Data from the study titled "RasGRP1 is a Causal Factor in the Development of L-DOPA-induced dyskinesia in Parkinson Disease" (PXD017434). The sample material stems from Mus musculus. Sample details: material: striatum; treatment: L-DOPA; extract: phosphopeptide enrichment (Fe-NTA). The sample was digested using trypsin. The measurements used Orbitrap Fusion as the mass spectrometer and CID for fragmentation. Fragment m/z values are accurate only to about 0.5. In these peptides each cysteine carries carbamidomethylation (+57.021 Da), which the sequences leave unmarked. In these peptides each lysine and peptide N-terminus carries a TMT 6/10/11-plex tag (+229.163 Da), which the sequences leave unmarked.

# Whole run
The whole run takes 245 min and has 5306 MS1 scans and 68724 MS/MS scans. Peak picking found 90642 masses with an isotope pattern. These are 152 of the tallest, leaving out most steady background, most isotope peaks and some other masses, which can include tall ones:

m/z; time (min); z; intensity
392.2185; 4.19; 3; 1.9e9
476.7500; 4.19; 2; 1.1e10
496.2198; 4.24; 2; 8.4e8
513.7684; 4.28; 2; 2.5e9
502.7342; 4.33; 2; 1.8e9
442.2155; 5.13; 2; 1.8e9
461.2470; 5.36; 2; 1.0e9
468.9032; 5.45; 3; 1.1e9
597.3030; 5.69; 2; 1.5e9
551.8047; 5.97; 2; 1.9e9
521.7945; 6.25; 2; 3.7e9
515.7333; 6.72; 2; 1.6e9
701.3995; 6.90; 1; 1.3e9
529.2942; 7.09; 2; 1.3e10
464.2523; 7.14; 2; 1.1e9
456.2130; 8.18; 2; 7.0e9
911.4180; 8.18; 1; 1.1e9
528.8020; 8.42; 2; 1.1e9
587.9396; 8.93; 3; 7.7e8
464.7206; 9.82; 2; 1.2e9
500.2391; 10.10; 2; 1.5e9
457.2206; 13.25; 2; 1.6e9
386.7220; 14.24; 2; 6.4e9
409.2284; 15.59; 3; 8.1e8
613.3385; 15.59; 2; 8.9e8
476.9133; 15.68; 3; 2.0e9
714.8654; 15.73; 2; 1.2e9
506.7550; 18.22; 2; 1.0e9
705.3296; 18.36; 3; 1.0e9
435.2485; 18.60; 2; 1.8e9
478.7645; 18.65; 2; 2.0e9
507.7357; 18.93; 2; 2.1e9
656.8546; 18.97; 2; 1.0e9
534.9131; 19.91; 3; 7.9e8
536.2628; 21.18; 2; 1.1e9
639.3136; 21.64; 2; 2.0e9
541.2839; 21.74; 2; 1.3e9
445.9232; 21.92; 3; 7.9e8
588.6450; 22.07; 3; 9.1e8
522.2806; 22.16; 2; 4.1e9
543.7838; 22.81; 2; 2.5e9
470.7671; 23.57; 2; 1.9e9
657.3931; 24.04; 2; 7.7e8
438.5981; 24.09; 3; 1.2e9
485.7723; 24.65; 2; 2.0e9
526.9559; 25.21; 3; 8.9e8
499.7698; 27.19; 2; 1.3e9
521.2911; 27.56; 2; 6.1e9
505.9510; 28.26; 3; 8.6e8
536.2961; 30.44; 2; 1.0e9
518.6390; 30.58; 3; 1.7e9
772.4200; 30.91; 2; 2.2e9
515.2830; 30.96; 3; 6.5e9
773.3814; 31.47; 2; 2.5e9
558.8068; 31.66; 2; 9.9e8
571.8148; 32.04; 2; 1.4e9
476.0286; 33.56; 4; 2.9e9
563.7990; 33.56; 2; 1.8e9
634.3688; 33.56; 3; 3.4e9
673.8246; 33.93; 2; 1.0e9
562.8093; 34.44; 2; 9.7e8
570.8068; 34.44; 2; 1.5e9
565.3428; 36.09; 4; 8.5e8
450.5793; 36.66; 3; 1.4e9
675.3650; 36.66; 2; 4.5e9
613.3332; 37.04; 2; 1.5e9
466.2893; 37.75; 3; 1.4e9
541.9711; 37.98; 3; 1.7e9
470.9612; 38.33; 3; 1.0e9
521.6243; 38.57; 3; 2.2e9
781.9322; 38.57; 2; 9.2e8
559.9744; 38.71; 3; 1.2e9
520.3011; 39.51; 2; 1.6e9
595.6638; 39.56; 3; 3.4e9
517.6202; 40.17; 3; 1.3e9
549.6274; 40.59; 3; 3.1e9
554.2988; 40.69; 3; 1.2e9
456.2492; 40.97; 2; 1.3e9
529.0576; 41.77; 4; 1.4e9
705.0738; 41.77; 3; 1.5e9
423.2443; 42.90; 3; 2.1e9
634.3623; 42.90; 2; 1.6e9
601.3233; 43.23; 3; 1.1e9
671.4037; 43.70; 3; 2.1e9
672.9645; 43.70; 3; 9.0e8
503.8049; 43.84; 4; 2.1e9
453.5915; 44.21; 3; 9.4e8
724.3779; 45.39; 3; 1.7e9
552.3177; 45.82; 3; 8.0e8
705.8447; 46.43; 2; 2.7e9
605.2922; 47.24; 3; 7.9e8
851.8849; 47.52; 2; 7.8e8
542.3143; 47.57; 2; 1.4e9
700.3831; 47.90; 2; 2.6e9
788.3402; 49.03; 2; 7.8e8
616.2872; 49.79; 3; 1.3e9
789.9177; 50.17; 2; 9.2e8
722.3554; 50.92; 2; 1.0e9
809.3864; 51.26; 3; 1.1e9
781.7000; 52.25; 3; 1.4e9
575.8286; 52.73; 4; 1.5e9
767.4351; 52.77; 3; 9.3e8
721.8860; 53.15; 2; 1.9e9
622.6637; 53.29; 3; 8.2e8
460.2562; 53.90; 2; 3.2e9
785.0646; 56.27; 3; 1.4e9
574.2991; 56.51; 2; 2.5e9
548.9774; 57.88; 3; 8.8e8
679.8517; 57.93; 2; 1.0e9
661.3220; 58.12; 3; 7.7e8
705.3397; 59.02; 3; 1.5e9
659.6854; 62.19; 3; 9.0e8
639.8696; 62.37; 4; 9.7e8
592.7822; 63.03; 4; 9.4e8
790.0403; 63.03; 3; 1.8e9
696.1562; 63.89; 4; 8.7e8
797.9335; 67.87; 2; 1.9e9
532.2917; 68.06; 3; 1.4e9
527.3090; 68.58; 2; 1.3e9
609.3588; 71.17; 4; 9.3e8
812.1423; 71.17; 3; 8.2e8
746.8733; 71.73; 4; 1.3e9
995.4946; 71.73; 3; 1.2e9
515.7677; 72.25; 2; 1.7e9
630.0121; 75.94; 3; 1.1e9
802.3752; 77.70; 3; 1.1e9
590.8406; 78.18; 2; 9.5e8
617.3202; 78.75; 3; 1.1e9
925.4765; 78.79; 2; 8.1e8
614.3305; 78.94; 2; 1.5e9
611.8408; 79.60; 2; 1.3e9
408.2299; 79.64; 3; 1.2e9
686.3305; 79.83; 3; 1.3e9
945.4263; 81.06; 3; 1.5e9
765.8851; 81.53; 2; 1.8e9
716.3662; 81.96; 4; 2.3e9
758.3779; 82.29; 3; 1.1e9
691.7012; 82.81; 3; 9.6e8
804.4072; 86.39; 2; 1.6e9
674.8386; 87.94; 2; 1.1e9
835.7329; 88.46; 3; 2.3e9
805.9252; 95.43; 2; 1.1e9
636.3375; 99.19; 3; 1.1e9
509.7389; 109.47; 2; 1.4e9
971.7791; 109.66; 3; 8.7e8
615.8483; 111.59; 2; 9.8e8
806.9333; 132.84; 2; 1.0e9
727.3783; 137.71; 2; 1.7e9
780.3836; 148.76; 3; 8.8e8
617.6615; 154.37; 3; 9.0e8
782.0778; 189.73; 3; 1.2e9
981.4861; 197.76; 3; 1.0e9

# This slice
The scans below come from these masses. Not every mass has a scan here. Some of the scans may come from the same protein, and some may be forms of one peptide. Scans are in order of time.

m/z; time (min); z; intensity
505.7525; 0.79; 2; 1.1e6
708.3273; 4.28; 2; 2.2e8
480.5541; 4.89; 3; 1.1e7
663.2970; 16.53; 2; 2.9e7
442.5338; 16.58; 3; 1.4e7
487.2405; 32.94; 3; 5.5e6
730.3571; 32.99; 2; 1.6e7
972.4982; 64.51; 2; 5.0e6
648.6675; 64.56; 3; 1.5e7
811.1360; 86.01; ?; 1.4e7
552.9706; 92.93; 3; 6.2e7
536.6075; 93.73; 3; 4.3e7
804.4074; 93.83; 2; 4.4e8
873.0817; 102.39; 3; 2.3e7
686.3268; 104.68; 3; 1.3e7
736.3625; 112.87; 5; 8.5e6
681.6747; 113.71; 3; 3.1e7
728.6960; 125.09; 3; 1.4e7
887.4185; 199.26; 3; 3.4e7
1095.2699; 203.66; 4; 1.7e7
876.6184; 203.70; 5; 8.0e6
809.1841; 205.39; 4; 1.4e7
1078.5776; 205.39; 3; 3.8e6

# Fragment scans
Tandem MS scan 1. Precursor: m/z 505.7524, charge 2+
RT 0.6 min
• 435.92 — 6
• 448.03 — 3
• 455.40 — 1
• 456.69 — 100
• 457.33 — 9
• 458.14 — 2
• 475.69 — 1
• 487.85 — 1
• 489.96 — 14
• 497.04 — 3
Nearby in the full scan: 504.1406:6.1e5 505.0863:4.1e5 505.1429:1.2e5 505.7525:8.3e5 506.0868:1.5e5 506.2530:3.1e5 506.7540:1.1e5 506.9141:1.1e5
Top candidate: no reliable match

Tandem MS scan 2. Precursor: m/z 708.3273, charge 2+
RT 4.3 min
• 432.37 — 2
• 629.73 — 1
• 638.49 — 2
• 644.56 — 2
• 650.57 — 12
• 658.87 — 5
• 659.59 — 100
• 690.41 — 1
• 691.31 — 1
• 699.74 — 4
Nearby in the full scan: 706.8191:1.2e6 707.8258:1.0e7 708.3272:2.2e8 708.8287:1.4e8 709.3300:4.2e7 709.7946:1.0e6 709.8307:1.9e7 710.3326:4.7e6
Top candidate: RTNS[Phospho]SEQER [0.25]; or RTNSS[Phospho]EQER [0.20]; or RT[Phospho]NSSEQER [0.15]
Protein: WD repeat-containing protein 37 (Wdr37, Q8CBE3), if the peptide is right
Annotation, assuming the first: 659.59 = prec-H3PO4 2+

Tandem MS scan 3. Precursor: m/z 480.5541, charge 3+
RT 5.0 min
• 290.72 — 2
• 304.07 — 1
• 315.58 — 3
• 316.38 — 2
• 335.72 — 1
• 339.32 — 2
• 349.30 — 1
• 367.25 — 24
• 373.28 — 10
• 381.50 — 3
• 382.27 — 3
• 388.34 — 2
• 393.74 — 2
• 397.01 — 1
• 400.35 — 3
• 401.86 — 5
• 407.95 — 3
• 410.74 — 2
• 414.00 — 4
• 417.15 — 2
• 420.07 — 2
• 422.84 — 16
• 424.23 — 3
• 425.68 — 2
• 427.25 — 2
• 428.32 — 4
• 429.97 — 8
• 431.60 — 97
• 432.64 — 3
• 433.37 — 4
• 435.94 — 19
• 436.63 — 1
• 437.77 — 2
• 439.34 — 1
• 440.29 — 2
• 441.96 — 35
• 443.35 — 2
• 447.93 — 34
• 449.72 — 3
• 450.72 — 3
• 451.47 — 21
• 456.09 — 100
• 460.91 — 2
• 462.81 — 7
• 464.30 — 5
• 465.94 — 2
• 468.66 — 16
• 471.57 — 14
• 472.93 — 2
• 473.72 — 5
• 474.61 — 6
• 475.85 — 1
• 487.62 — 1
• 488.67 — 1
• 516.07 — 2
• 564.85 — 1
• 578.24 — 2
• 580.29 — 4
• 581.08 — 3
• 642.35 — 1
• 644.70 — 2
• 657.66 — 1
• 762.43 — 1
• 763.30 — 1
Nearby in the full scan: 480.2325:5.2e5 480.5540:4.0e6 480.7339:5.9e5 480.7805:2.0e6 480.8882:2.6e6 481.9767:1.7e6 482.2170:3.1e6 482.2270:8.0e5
Top candidate: HGSS[Phospho]PSTGASSR [0.65]; or HGS[Phospho]SPSTGASSR [0.25]
Protein: F-box only protein 41 (Fbxo41, Q6NS60)
Annotation, assuming the first: 578.24 = y6 | 367.25 = b1 | 424.23 = b2 | 431.60 = b6 2+ | 580.29 = b4-H3PO4 | 290.72 = b4-H3PO4 2+ | 422.84 = b6-H2O 2+ | 433.37 = b7-H3PO4 2+ | 447.93 = prec-H3PO4 3+

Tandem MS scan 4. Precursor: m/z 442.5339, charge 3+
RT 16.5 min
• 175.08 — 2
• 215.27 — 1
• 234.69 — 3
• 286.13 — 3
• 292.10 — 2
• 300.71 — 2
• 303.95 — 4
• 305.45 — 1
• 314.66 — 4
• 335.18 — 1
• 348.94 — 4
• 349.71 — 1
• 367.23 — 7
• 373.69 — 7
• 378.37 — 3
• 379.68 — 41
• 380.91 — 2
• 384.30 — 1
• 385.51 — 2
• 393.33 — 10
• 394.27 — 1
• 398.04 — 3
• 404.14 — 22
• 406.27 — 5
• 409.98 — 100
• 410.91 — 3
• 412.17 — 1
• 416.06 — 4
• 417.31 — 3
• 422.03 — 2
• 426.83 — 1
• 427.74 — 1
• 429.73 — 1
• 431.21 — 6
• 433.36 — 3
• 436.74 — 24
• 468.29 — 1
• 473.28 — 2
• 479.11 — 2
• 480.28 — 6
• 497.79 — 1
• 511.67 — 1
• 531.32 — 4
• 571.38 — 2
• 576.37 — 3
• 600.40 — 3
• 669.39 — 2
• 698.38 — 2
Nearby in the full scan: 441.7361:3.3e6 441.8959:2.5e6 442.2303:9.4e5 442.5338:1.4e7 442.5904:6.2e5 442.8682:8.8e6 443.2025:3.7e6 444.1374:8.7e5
Top candidate: HTCS[Phospho]NLER [0.99]
Protein: Clavesin-1 (Clvs1, Q9D4C9)
Annotation: 175.08 = y1 | 417.31 = y3 | 531.32 = y4 | 480.28 = y7 2+ | 367.23 = b1 | 234.69 = b2 2+ | 576.37 = b7 2+ | 286.13 = y2-H2O | 300.71 = y5-H3PO4 2+ | 431.21 = y7-H3PO4 2+ | 406.27 = b5-H3PO4 2+ | 409.98 = prec-H3PO4 3+ | 436.74 = prec-H2O 3+

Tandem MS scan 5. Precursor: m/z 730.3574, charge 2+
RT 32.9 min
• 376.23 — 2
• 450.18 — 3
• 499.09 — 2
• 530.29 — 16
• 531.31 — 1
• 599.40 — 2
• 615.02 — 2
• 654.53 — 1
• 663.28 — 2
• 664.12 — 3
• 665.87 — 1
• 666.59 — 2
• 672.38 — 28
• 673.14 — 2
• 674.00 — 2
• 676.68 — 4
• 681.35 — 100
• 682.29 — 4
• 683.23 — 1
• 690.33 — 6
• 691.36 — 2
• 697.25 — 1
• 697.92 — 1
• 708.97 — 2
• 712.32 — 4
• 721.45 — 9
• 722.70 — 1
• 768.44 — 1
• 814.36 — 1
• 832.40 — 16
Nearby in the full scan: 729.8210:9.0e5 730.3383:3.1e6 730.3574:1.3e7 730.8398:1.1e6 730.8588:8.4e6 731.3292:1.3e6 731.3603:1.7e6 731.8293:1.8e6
Top candidate: ESTESS[Phospho]PGK [0.90]
Protein: ADP-sugar pyrophosphatase (Nudt5, Q9JKX6)
Annotation: 376.23 = y1 | 530.29 = y3 | 599.40 = y4-H3PO4 | 832.40 = b6-H3PO4 | 681.35 = prec-H3PO4 2+ | 721.45 = prec-H2O 2+ | 531.31 = y3 isotope

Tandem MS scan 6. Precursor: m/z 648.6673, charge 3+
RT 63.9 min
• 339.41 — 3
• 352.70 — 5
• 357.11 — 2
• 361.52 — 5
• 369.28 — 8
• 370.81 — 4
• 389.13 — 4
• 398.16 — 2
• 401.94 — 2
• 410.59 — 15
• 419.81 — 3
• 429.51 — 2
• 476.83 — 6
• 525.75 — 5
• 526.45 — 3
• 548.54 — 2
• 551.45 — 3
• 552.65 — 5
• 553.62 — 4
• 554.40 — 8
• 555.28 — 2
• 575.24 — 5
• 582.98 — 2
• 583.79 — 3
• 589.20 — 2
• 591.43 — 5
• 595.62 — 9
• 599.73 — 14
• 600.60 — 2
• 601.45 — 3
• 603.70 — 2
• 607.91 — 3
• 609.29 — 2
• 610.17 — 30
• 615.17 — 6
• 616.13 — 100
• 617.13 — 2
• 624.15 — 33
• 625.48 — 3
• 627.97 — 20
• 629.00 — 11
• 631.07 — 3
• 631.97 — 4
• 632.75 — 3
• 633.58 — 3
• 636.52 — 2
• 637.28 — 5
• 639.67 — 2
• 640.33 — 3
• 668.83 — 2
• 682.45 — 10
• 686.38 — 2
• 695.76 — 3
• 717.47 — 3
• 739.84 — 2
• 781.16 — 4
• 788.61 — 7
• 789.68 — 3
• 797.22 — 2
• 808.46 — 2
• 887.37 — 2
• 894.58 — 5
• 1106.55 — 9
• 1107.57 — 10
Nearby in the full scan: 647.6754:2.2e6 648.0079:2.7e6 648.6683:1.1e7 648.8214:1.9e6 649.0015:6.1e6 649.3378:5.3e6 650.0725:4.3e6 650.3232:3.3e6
Top candidate: RPSTS[Phospho]PDVLQGQPPR [0.90]; or RPS[Phospho]TSPDVLQGQPPR [0.05]
Protein: Ubiquitin-conjugating enzyme E2 J1 (Ube2j1, Q9JJZ4)
Annotation, assuming the first: 369.28 = y3 | 554.40 = y5 | 682.45 = y6 | 894.58 = y8 | 1106.55 = y10 | 631.97 = b9 2+ | 370.81 = b5-H3PO4 2+ | 476.83 = b7-H3PO4 2+ | 526.45 = b8-H3PO4 2+ | 582.98 = b9-H3PO4 2+ | 616.13 = prec-H3PO4 3+ | 555.28 = y5 isotope

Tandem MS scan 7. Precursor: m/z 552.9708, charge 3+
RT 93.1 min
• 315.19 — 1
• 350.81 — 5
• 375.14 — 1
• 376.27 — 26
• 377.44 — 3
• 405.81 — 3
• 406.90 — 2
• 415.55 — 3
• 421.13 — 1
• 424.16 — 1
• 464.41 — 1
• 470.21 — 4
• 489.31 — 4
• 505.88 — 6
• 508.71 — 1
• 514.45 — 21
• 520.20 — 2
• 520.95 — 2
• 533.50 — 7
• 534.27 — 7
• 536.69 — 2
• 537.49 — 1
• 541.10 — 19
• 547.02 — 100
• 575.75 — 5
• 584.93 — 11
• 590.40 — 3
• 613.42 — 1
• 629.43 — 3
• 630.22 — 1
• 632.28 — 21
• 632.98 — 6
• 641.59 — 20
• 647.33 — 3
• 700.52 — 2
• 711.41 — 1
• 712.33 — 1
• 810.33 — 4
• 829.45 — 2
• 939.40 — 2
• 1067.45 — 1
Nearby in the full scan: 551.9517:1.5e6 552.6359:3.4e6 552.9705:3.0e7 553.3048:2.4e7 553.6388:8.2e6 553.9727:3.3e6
Top candidate: SQS[Phospho]VVEAGTLK [0.55]; or S[Phospho]QSVVEAGTLK [0.40]
Protein: Clavesin-1 (Clvs1, Q9D4C9)
Annotation, assuming the first: 376.27 = y1 | 489.31 = y2 | 590.40 = y3 | 647.33 = y4 | 810.33 = b5 | 405.81 = b5 2+ | 939.40 = b6 | 470.21 = b6 2+ | 505.88 = b7 2+ | 1067.45 = b8 | 584.93 = b9 2+ | 641.59 = b10 2+ | 629.43 = y4-H2O | 350.81 = y5-H2O 2+ | 514.45 = y8-H2O 2+ | 575.75 = b9-H2O 2+ | 632.28 = b10-H2O 2+ | 547.02 = prec-H2O 3+ | 377.44 = y1 isotope

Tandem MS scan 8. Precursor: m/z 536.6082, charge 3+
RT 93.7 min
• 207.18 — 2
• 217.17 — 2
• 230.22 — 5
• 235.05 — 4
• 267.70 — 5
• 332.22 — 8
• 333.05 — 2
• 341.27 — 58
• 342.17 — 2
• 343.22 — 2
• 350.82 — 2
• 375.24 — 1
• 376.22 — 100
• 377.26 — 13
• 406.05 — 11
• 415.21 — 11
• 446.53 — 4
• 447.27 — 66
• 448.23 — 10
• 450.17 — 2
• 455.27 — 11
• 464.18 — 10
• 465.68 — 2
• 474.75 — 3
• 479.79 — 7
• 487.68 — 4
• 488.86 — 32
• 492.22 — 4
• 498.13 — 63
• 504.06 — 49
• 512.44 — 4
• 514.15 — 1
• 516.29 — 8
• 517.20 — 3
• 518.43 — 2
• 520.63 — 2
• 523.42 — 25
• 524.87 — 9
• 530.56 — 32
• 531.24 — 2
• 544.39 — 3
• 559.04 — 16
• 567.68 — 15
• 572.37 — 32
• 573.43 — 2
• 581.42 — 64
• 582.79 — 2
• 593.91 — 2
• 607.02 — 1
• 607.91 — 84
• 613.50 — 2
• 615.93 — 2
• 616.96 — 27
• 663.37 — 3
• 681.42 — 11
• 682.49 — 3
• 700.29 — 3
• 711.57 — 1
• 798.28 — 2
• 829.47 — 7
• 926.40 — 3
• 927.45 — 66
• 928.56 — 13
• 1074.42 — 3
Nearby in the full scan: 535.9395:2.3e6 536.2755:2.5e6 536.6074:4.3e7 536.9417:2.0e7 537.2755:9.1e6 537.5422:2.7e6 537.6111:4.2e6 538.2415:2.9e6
Top candidate: ISNS[Phospho]SEFSAK [0.75]; or IS[Phospho]NSSEFSAK [0.25]
Protein: Pleckstrin and Sec7 domain containing 3 (Psd3, Q8C0E9)
Annotation, assuming the first: 376.22 = y1 | 447.27 = y2 | 267.70 = y3 2+ | 681.42 = y4 | 341.27 = y4 2+ | 406.05 = y5 2+ | 544.39 = b3 | 798.28 = b5 | 927.45 = b6 | 464.18 = b6 2+ | 1074.42 = b7 | 581.42 = b8 2+ | 616.96 = b9 2+ | 663.37 = y4-H2O | 613.50 = b4-H3PO4 | 700.29 = b5-H3PO4 | 350.82 = b5-H3PO4 2+ | 829.47 = b6-H3PO4 | 415.21 = b6-H3PO4 2+ | 455.27 = b6-H2O 2+ | 488.86 = b7-H3PO4 2+ | 572.37 = b8-H2O 2+ | 567.68 = b9-H3PO4 2+ | 607.91 = b9-H2O 2+ | 516.29 = a3 or y3-H2O | 504.06 = prec-H3PO4 3+ | 530.56 = prec-H2O 3+ | 377.26 = y1 isotope | 448.23 = y2 isotope | 682.49 = y4 isotope | 928.56 = b6 isotope

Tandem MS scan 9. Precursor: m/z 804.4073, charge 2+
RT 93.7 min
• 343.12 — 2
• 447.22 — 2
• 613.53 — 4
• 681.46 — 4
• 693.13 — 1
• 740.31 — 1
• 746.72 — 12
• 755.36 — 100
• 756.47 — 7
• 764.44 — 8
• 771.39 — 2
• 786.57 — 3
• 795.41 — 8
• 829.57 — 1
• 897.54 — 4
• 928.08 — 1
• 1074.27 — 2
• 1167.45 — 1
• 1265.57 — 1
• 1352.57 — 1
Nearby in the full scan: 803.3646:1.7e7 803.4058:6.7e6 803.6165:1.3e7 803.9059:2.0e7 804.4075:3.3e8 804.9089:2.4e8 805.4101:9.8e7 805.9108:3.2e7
Top candidate: IS[Phospho]NSSEFSAK [0.50]; or ISNS[Phospho]SEFSAK [0.45]
Protein: Pleckstrin and Sec7 domain containing 3 (Psd3, Q8C0E9)
Annotation, assuming the first: 447.22 = y2 | 681.46 = y4 | 897.54 = y6 | 1167.45 = y9-H3PO4 | 613.53 = b4-H3PO4 | 829.57 = b6-H3PO4 | 755.36 = prec-H3PO4 2+ | 795.41 = prec-H2O 2+

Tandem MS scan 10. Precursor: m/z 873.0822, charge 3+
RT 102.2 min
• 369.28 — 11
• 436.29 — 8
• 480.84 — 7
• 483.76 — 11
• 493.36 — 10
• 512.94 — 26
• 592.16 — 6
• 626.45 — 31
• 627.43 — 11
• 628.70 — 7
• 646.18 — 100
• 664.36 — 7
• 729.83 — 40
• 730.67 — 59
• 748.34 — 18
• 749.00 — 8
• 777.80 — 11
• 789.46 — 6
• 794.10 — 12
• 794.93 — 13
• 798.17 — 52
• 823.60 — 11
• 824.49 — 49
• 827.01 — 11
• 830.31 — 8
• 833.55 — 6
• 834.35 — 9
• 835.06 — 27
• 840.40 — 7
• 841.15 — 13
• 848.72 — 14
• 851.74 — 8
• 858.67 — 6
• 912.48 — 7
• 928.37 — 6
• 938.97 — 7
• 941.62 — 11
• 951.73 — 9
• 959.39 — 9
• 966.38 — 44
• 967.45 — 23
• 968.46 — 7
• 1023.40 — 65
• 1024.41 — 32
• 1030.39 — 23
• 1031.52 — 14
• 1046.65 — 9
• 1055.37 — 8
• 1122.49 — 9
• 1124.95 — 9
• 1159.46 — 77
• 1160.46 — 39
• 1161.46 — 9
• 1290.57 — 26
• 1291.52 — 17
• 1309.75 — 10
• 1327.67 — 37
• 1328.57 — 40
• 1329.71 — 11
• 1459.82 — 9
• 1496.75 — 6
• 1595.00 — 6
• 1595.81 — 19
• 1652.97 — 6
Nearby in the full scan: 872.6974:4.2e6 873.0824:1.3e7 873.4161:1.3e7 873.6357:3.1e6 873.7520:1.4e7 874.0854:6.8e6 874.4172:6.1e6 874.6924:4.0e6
Top candidate: APES[Phospho]PPAAEPAPAVGPAGDPCPPR [0.90]
Protein: Polymerase (RNA) II (DNA directed) polypeptide M (Polr2m, A0A3B2WBC6)
Annotation: 369.28 = y3 | 966.38 = y9 | 483.76 = y9 2+ | 1023.40 = y10 | 1122.49 = y11 | 1290.57 = y13 | 646.18 = y13 2+ | 729.83 = y15 2+ | 830.31 = y17 2+ | 959.39 = b7 | 1030.39 = b8 | 1159.46 = b9 | 628.70 = b10 2+ | 1327.67 = b11 | 748.34 = b13 2+ | 938.97 = b18 2+ | 1496.75 = b14-H3PO4 | 749.00 = b14-H3PO4 2+ | 777.80 = b15-H3PO4 2+ | 798.17 = y7 or b14 2+ | 1124.95 = b21 2+ or b22-H3PO4 2+ | 840.40 = prec-H3PO4 3+ | 967.45 = y9 isotope | 1024.41 = y10 isotope | 1031.52 = b8 isotope | 1160.46 = b9 isotope | 1291.52 = y13 isotope

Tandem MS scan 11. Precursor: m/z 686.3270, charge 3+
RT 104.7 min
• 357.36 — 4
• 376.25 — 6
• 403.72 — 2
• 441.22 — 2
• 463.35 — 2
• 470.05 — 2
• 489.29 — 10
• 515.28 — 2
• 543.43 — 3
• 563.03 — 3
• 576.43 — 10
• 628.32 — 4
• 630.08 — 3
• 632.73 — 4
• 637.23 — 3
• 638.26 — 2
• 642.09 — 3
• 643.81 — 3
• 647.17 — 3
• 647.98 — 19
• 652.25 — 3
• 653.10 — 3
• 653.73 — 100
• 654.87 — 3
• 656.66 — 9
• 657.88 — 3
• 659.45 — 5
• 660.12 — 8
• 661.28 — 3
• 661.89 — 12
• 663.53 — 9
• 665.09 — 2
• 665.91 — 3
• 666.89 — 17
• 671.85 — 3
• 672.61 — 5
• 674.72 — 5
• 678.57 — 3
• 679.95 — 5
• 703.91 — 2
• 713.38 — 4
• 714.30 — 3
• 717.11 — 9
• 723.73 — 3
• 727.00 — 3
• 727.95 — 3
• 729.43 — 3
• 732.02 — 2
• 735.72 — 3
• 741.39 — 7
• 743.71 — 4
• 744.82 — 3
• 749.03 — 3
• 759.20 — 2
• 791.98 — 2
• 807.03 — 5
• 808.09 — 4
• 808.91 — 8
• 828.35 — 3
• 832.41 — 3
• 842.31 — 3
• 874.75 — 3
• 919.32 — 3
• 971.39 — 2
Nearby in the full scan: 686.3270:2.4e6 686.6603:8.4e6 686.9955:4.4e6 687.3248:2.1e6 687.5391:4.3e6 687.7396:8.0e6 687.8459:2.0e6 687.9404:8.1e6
Top candidate: ES[Phospho]SDENLMEHSLK [0.50]; or ESS[Phospho]DENLMEHSLK [0.50]
Protein: Bone morphogenetic protein receptor type-2 (Bmpr2, O35607)
Annotation, assuming the first: 376.25 = y1 | 489.29 = y2 | 576.43 = y3 | 713.38 = y4 | 971.39 = b6 | 515.28 = b3-H3PO4 | 656.66 = y9-H2O 2+ or y9-NH3 2+ | 653.73 = prec-H3PO4 3+

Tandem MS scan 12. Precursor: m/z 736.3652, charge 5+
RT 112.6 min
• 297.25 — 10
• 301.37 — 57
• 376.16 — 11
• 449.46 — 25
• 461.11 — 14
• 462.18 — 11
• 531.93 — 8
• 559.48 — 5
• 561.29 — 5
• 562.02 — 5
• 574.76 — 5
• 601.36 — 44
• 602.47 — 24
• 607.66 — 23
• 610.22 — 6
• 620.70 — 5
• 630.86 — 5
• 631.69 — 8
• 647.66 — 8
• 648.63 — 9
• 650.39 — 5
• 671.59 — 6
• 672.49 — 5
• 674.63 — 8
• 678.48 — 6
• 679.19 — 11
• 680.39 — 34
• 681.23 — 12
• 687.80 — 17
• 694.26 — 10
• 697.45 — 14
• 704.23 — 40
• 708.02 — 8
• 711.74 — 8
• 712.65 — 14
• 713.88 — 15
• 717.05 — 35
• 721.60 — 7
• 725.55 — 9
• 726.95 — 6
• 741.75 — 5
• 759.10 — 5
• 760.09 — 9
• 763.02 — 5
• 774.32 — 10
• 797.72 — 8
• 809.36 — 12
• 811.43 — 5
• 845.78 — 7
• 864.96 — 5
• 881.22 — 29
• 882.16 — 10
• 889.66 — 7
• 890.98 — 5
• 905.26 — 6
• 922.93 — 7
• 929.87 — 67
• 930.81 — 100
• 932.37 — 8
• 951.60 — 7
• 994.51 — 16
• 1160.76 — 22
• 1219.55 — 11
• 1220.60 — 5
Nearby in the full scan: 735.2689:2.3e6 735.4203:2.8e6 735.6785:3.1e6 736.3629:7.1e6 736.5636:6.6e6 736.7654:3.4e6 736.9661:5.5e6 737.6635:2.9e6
Top candidate: no reliable match

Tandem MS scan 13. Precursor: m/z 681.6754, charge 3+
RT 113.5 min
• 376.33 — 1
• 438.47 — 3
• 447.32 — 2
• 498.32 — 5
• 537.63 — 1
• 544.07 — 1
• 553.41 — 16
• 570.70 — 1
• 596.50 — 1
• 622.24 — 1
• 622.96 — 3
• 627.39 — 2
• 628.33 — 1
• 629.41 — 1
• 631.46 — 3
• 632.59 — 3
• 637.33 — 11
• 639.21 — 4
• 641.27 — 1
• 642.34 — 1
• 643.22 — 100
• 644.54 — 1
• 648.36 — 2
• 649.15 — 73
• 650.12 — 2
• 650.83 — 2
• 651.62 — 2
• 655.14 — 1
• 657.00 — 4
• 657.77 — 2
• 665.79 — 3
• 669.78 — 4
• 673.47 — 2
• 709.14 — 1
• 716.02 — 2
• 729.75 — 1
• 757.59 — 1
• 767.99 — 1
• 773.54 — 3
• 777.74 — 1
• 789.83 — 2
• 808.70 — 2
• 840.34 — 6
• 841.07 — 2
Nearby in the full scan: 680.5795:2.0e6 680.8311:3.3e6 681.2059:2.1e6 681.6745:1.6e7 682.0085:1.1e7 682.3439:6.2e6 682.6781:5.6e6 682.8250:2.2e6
Top candidate: LNINSS[Phospho]PDEHEPLLR [0.60]; or LNINS[Phospho]SPDEHEPLLR [0.30]
Protein: Bone morphogenetic protein receptor type-2 (Bmpr2, O35607)
Annotation, assuming the first: 498.32 = y4 | 627.39 = y5 | 840.34 = b6-H3PO4 | 553.41 = y9 2+ or b3-NH3 | 649.15 = prec-H3PO4 3+

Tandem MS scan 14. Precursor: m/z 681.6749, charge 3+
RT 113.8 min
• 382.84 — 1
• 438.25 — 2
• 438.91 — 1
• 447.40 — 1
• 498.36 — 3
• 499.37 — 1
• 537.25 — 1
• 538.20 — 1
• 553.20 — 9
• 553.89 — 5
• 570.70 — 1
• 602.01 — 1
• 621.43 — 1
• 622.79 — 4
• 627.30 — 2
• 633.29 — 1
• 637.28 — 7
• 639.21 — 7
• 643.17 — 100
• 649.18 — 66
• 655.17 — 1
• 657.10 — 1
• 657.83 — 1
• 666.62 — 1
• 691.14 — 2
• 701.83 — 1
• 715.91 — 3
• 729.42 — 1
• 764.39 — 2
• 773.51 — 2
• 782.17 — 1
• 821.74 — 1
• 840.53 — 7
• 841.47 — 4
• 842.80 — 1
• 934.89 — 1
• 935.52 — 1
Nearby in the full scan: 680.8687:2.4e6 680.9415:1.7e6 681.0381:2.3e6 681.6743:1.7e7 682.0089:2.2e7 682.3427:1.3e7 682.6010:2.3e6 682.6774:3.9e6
Top candidate: LNINSS[Phospho]PDEHEPLLR [0.80]; or LNINS[Phospho]SPDEHEPLLR [0.20]
Protein: Bone morphogenetic protein receptor type-2 (Bmpr2, O35607)
Annotation, assuming the first: 498.36 = y4 | 553.20 = y9 2+ | 637.28 = y10 2+ | 438.25 = y7-H2O 2+ | 840.53 = b6-H3PO4 | 649.18 = prec-H3PO4 3+ | 841.47 = b6-H3PO4 isotope

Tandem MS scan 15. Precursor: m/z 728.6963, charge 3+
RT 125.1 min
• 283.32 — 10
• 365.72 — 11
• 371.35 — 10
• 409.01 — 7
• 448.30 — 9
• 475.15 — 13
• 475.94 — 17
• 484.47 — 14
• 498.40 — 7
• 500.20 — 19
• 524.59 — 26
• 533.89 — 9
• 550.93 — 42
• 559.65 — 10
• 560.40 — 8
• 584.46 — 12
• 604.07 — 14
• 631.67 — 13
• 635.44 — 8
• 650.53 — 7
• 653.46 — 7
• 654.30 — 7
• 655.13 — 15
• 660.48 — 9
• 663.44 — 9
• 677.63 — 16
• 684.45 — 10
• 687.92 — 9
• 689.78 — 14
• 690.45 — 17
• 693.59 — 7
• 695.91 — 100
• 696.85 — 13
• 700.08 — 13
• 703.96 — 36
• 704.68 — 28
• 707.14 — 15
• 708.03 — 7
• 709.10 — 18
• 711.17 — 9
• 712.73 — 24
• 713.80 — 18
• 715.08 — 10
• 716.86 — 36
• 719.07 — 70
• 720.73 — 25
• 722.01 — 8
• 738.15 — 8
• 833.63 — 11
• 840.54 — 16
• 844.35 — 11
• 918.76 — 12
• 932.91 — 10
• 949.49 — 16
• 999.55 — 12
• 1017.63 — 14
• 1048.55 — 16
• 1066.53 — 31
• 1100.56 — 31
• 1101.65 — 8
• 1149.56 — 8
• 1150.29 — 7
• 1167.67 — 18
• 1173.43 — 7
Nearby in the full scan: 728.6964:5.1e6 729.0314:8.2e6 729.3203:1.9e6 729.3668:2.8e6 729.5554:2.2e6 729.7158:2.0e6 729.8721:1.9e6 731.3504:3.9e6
Top candidate: S[Phospho]IQDLTVTGTEPGQVSSR [0.80]; or SIQDLT[Phospho]VTGTEPGQVSSR [0.05]
Protein: Mitogen-activated protein kinase kinase kinase 7 (Map3k7, Q62073)
Annotation, assuming the first: 448.30 = y4 | 365.72 = y7 2+ | 1017.63 = y10 | 559.65 = y11 2+ | 716.86 = y14 2+ | 1066.53 = b7 | 1167.67 = b8 | 663.44 = b10 2+ | 918.76 = b15 2+ | 550.93 = y11-H2O 2+ | 949.49 = b6-H2O | 1048.55 = b7-H2O | 1149.56 = b8-H2O | 654.30 = b10-H2O 2+ | 719.07 = b11-H2O 2+ | 695.91 = prec-H3PO4 3+

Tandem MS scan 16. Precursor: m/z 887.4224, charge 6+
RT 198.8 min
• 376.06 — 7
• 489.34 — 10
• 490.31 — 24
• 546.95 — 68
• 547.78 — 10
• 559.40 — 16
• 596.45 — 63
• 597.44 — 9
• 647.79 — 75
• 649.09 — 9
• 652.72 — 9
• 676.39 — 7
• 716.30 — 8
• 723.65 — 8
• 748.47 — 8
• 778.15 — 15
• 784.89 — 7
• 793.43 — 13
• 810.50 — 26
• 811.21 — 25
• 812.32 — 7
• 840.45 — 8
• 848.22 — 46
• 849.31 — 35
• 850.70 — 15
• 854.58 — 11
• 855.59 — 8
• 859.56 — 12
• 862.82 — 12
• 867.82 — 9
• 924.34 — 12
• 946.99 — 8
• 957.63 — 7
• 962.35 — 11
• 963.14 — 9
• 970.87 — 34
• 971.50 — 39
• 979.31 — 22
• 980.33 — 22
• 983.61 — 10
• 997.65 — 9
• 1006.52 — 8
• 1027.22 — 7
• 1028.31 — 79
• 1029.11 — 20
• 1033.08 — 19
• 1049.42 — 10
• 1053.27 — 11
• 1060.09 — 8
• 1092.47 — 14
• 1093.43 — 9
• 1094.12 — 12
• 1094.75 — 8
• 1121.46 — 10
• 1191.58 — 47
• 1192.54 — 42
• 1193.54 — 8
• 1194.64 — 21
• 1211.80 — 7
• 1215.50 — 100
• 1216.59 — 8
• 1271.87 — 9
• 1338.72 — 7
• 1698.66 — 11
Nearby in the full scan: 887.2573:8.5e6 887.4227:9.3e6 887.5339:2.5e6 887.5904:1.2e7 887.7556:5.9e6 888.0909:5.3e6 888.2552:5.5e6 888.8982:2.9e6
Top candidate: SESGEEMLVPFQDAPVEVEENTELPDYLPEDES[Phospho]PTKEQDK at M+2 [0.75]; or SESGEEMLVPFQDAPVEVEEN[Deamidated]TELPDYLPEDES[Phospho]PTKEQDK at M+1 [0.05]
Protein: Armadillo repeat-containing protein 1 (Armc1, Q9D7A8), if the peptide is right
Annotation, assuming the first: 376.06 = y1 | 748.47 = y4 | 970.87 = y12 2+ | 1215.50 = y16 2+ | 1271.87 = y17 2+ | 848.22 = b6 | 979.31 = b7 | 490.31 = b7 2+ | 1092.47 = b8 | 546.95 = b8 2+ | 1191.58 = b9 | 596.45 = b9 2+ | 1060.09 = y14-H3PO4 2+ | 1093.43 = b8 isotope | 1192.54 = b9 isotope

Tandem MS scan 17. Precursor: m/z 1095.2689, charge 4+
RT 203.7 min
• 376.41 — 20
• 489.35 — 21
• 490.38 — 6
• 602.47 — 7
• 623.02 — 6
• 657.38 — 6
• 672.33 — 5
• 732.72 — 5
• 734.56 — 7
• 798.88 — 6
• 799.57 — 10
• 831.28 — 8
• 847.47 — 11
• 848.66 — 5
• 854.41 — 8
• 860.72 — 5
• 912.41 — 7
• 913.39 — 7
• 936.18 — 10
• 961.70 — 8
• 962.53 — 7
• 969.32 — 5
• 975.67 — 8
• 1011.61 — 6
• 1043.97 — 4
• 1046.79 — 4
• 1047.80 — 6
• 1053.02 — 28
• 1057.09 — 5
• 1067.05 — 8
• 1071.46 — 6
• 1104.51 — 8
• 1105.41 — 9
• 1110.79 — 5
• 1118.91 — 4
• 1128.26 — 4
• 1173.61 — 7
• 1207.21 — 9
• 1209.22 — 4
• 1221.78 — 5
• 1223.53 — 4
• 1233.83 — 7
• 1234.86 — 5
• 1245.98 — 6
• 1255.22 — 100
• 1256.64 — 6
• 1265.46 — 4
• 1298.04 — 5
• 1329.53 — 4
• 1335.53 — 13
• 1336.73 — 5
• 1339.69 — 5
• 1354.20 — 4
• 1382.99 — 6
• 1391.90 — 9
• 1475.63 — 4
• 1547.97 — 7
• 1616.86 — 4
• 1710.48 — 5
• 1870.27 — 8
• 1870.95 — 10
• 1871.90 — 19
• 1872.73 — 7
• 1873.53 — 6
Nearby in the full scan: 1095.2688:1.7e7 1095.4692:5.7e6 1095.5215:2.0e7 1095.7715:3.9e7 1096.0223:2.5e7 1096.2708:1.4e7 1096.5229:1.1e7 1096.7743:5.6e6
Top candidate: TFQQIQEEEDDDYPGSYS[Phospho]PQDPSAGPLLTEELIK [0.55]; or TFQQIQEEEDDDYPGS[Phospho]YSPQDPSAGPLLTEELIK [0.15]; or TFQQIQEEEDDDY[Phospho]PGSYSPQDPSAGPLLTEELIK [0.10]; or TFQQIQEEEDDDYPGSY[Phospho]SPQDPSAGPLLTEELIK [0.10]
Protein: Regulation of nuclear pre-mRNA domain-containing protein 1B (Rprd1b, Q9CSU0)
Annotation, assuming the first: 376.41 = y1 | 489.35 = y2 | 602.47 = y3 | 860.72 = y5 | 961.70 = y6 | 969.32 = y16 2+ | 1053.02 = y17 2+ | 734.56 = b4 | 847.47 = b5 | 975.67 = b6 | 1104.51 = b7 | 1233.83 = b8 | 1870.95 = b13 | 936.18 = b13 2+ | 1391.90 = b21 2+ | 490.38 = y2 isotope | 848.66 = b5 isotope | 1234.86 = b8 isotope

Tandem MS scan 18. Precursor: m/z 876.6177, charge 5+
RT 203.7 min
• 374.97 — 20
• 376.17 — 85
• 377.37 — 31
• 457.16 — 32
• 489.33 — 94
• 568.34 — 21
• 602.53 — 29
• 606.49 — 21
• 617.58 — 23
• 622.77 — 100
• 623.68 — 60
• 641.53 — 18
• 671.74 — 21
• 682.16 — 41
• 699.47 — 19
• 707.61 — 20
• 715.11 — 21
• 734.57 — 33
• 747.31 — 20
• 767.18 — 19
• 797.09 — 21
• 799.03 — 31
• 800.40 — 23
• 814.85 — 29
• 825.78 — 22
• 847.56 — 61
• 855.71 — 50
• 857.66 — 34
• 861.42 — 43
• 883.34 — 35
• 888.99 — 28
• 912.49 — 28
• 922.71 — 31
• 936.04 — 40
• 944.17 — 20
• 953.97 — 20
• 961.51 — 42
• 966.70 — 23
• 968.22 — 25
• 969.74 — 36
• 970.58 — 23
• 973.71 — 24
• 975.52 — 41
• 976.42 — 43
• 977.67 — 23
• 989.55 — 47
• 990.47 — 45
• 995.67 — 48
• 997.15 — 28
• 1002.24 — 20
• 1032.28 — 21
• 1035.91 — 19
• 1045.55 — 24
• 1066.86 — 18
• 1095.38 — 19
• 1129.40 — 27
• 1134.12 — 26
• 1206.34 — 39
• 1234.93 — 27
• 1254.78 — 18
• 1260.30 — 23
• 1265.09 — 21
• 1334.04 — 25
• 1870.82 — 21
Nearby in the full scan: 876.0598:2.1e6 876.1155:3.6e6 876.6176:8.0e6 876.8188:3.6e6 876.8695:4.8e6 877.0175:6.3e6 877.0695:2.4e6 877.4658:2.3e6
Top candidate: TFQQIQEEEDDDYPGSYS[Phospho]PQDPSAGPLLTEELIK at M+1 [0.70]; or TFQQIQEEEDDDYPGS[Phospho]YSPQDPSAGPLLTEELIK at M+1 [0.10]; or TFQQIQEEEDDDYPGSY[Phospho]SPQDPSAGPLLTEELIK at M+1 [0.05]
Protein: Regulation of nuclear pre-mRNA domain-containing protein 1B (Rprd1b, Q9CSU0)
Annotation, assuming the first: 376.17 = y1 | 489.33 = y2 | 602.53 = y3 | 961.51 = y6 | 799.03 = y13 2+ | 1134.12 = y18 2+ | 1206.34 = y20 2+ | 1254.78 = y21 2+ | 606.49 = b3 | 734.57 = b4 | 847.56 = b5 | 975.52 = b6 | 617.58 = b8 2+ | 797.09 = b11 2+ | 1870.82 = b13 | 936.04 = b13 2+ | 1334.04 = b20 2+

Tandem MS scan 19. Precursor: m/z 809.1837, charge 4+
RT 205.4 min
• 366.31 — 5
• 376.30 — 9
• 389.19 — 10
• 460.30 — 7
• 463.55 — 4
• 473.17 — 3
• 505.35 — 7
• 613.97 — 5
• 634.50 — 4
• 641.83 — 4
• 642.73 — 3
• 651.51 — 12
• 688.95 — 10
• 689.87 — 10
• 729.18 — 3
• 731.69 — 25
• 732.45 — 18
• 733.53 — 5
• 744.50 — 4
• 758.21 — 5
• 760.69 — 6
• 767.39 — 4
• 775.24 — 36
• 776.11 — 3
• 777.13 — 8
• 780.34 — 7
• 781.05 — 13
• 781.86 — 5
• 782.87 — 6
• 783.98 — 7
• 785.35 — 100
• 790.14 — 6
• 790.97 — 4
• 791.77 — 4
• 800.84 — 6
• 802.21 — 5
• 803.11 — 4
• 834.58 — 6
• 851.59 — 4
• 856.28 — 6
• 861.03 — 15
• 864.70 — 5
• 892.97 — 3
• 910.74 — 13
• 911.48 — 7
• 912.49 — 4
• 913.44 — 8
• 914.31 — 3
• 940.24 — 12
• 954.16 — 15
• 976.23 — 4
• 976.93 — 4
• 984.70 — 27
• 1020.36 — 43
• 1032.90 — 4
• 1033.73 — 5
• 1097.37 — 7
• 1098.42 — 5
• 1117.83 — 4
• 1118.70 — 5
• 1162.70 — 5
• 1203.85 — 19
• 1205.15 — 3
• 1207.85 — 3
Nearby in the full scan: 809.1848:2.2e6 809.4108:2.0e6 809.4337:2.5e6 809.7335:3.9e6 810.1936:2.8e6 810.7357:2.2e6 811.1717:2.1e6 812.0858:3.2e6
Top candidate: ICKPLHELIM[Oxidation]QLLEET[Phospho]PEEK [0.98]
Protein: Platelet-activating factor acetylhydrolase IB subunit alpha2 (Pafah1b2, Q61206)
Annotation: 376.30 = y1 | 505.35 = y2 | 634.50 = y3 | 731.69 = y4 | 1207.85 = b6 | 976.23 = b12 2+ | 651.51 = b12 3+ | 1032.90 = b13 2+ | 688.95 = b13 3+ | 1097.37 = b14 2+ | 775.24 = b15 3+ | 1033.73 = y15-H3PO4 2+ | 910.74 = b11-H2O 2+ or b18 3+

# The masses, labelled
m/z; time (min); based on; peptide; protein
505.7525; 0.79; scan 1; unknown; -
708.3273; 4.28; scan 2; RTNS[Phospho]SEQER (only a guess); Wdr37, if the peptide is right
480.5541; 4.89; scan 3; HGSS[Phospho]PSTGASSR (site uncertain); Fbxo41
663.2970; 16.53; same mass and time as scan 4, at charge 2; HTCS[Phospho]NLER; Clvs1
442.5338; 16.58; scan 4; HTCS[Phospho]NLER; Clvs1
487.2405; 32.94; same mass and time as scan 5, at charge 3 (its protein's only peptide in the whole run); ESTESS[Phospho]PGK; Nudt5 (rests on one peptide)
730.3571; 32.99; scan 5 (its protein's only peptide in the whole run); ESTESS[Phospho]PGK; Nudt5 (rests on one peptide)
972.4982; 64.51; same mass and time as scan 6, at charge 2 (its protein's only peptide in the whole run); RPSTS[Phospho]PDVLQGQPPR (site uncertain); Ube2j1 (rests on one peptide)
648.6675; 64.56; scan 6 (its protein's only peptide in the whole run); RPSTS[Phospho]PDVLQGQPPR (site uncertain); Ube2j1 (rests on one peptide)
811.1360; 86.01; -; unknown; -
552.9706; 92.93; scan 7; SQS[Phospho]VVEAGTLK (site uncertain); Clvs1
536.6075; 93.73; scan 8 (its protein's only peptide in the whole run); ISNS[Phospho]SEFSAK (site uncertain); Psd3 (rests on one peptide)
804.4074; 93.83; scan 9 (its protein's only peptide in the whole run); IS[Phospho]NSSEFSAK (site uncertain); Psd3 (rests on one peptide)
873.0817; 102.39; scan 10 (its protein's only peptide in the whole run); APES[Phospho]PPAAEPAPAVGPAGDPCPPR; Polr2m (rests on one peptide)
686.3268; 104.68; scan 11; ES[Phospho]SDENLMEHSLK (site uncertain); Bmpr2
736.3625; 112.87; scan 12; unknown; -
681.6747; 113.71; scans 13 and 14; LNINSS[Phospho]PDEHEPLLR (site uncertain); Bmpr2
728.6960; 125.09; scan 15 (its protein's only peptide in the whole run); S[Phospho]IQDLTVTGTEPGQVSSR (site uncertain); Map3k7 (rests on one peptide)
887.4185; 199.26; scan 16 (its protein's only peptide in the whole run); SESGEEMLVPFQDAPVEVEENTELPDYLPEDES[Phospho]PTKEQDK at M+2 (uncertain); Armc1, if the peptide is right (rests on one peptide)
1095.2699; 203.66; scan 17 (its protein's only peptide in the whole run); TFQQIQEEEDDDYPGSYS[Phospho]PQDPSAGPLLTEELIK (site uncertain); Rprd1b (rests on one peptide)
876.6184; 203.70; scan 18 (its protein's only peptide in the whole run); TFQQIQEEEDDDYPGSYS[Phospho]PQDPSAGPLLTEELIK at M+1 (site uncertain); Rprd1b (rests on one peptide)
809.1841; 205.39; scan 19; ICKPLHELIM[Oxidation]QLLEET[Phospho]PEEK; Pafah1b2
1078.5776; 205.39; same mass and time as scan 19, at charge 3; ICKPLHELIM[Oxidation]QLLEET[Phospho]PEEK; Pafah1b2

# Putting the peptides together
- Scans 4 and 7: 2 peptides of Clavesin-1 (Clvs1, Q9D4C9). These scans cover residues 310-317 and 327-337 of its 354 residues.
- Scans 11, 13 and 14: 2 peptides of Bone morphogenetic protein receptor type-2 (Bmpr2, O35607). These scans cover residues 679-691 and 858-872 of its 1038 residues.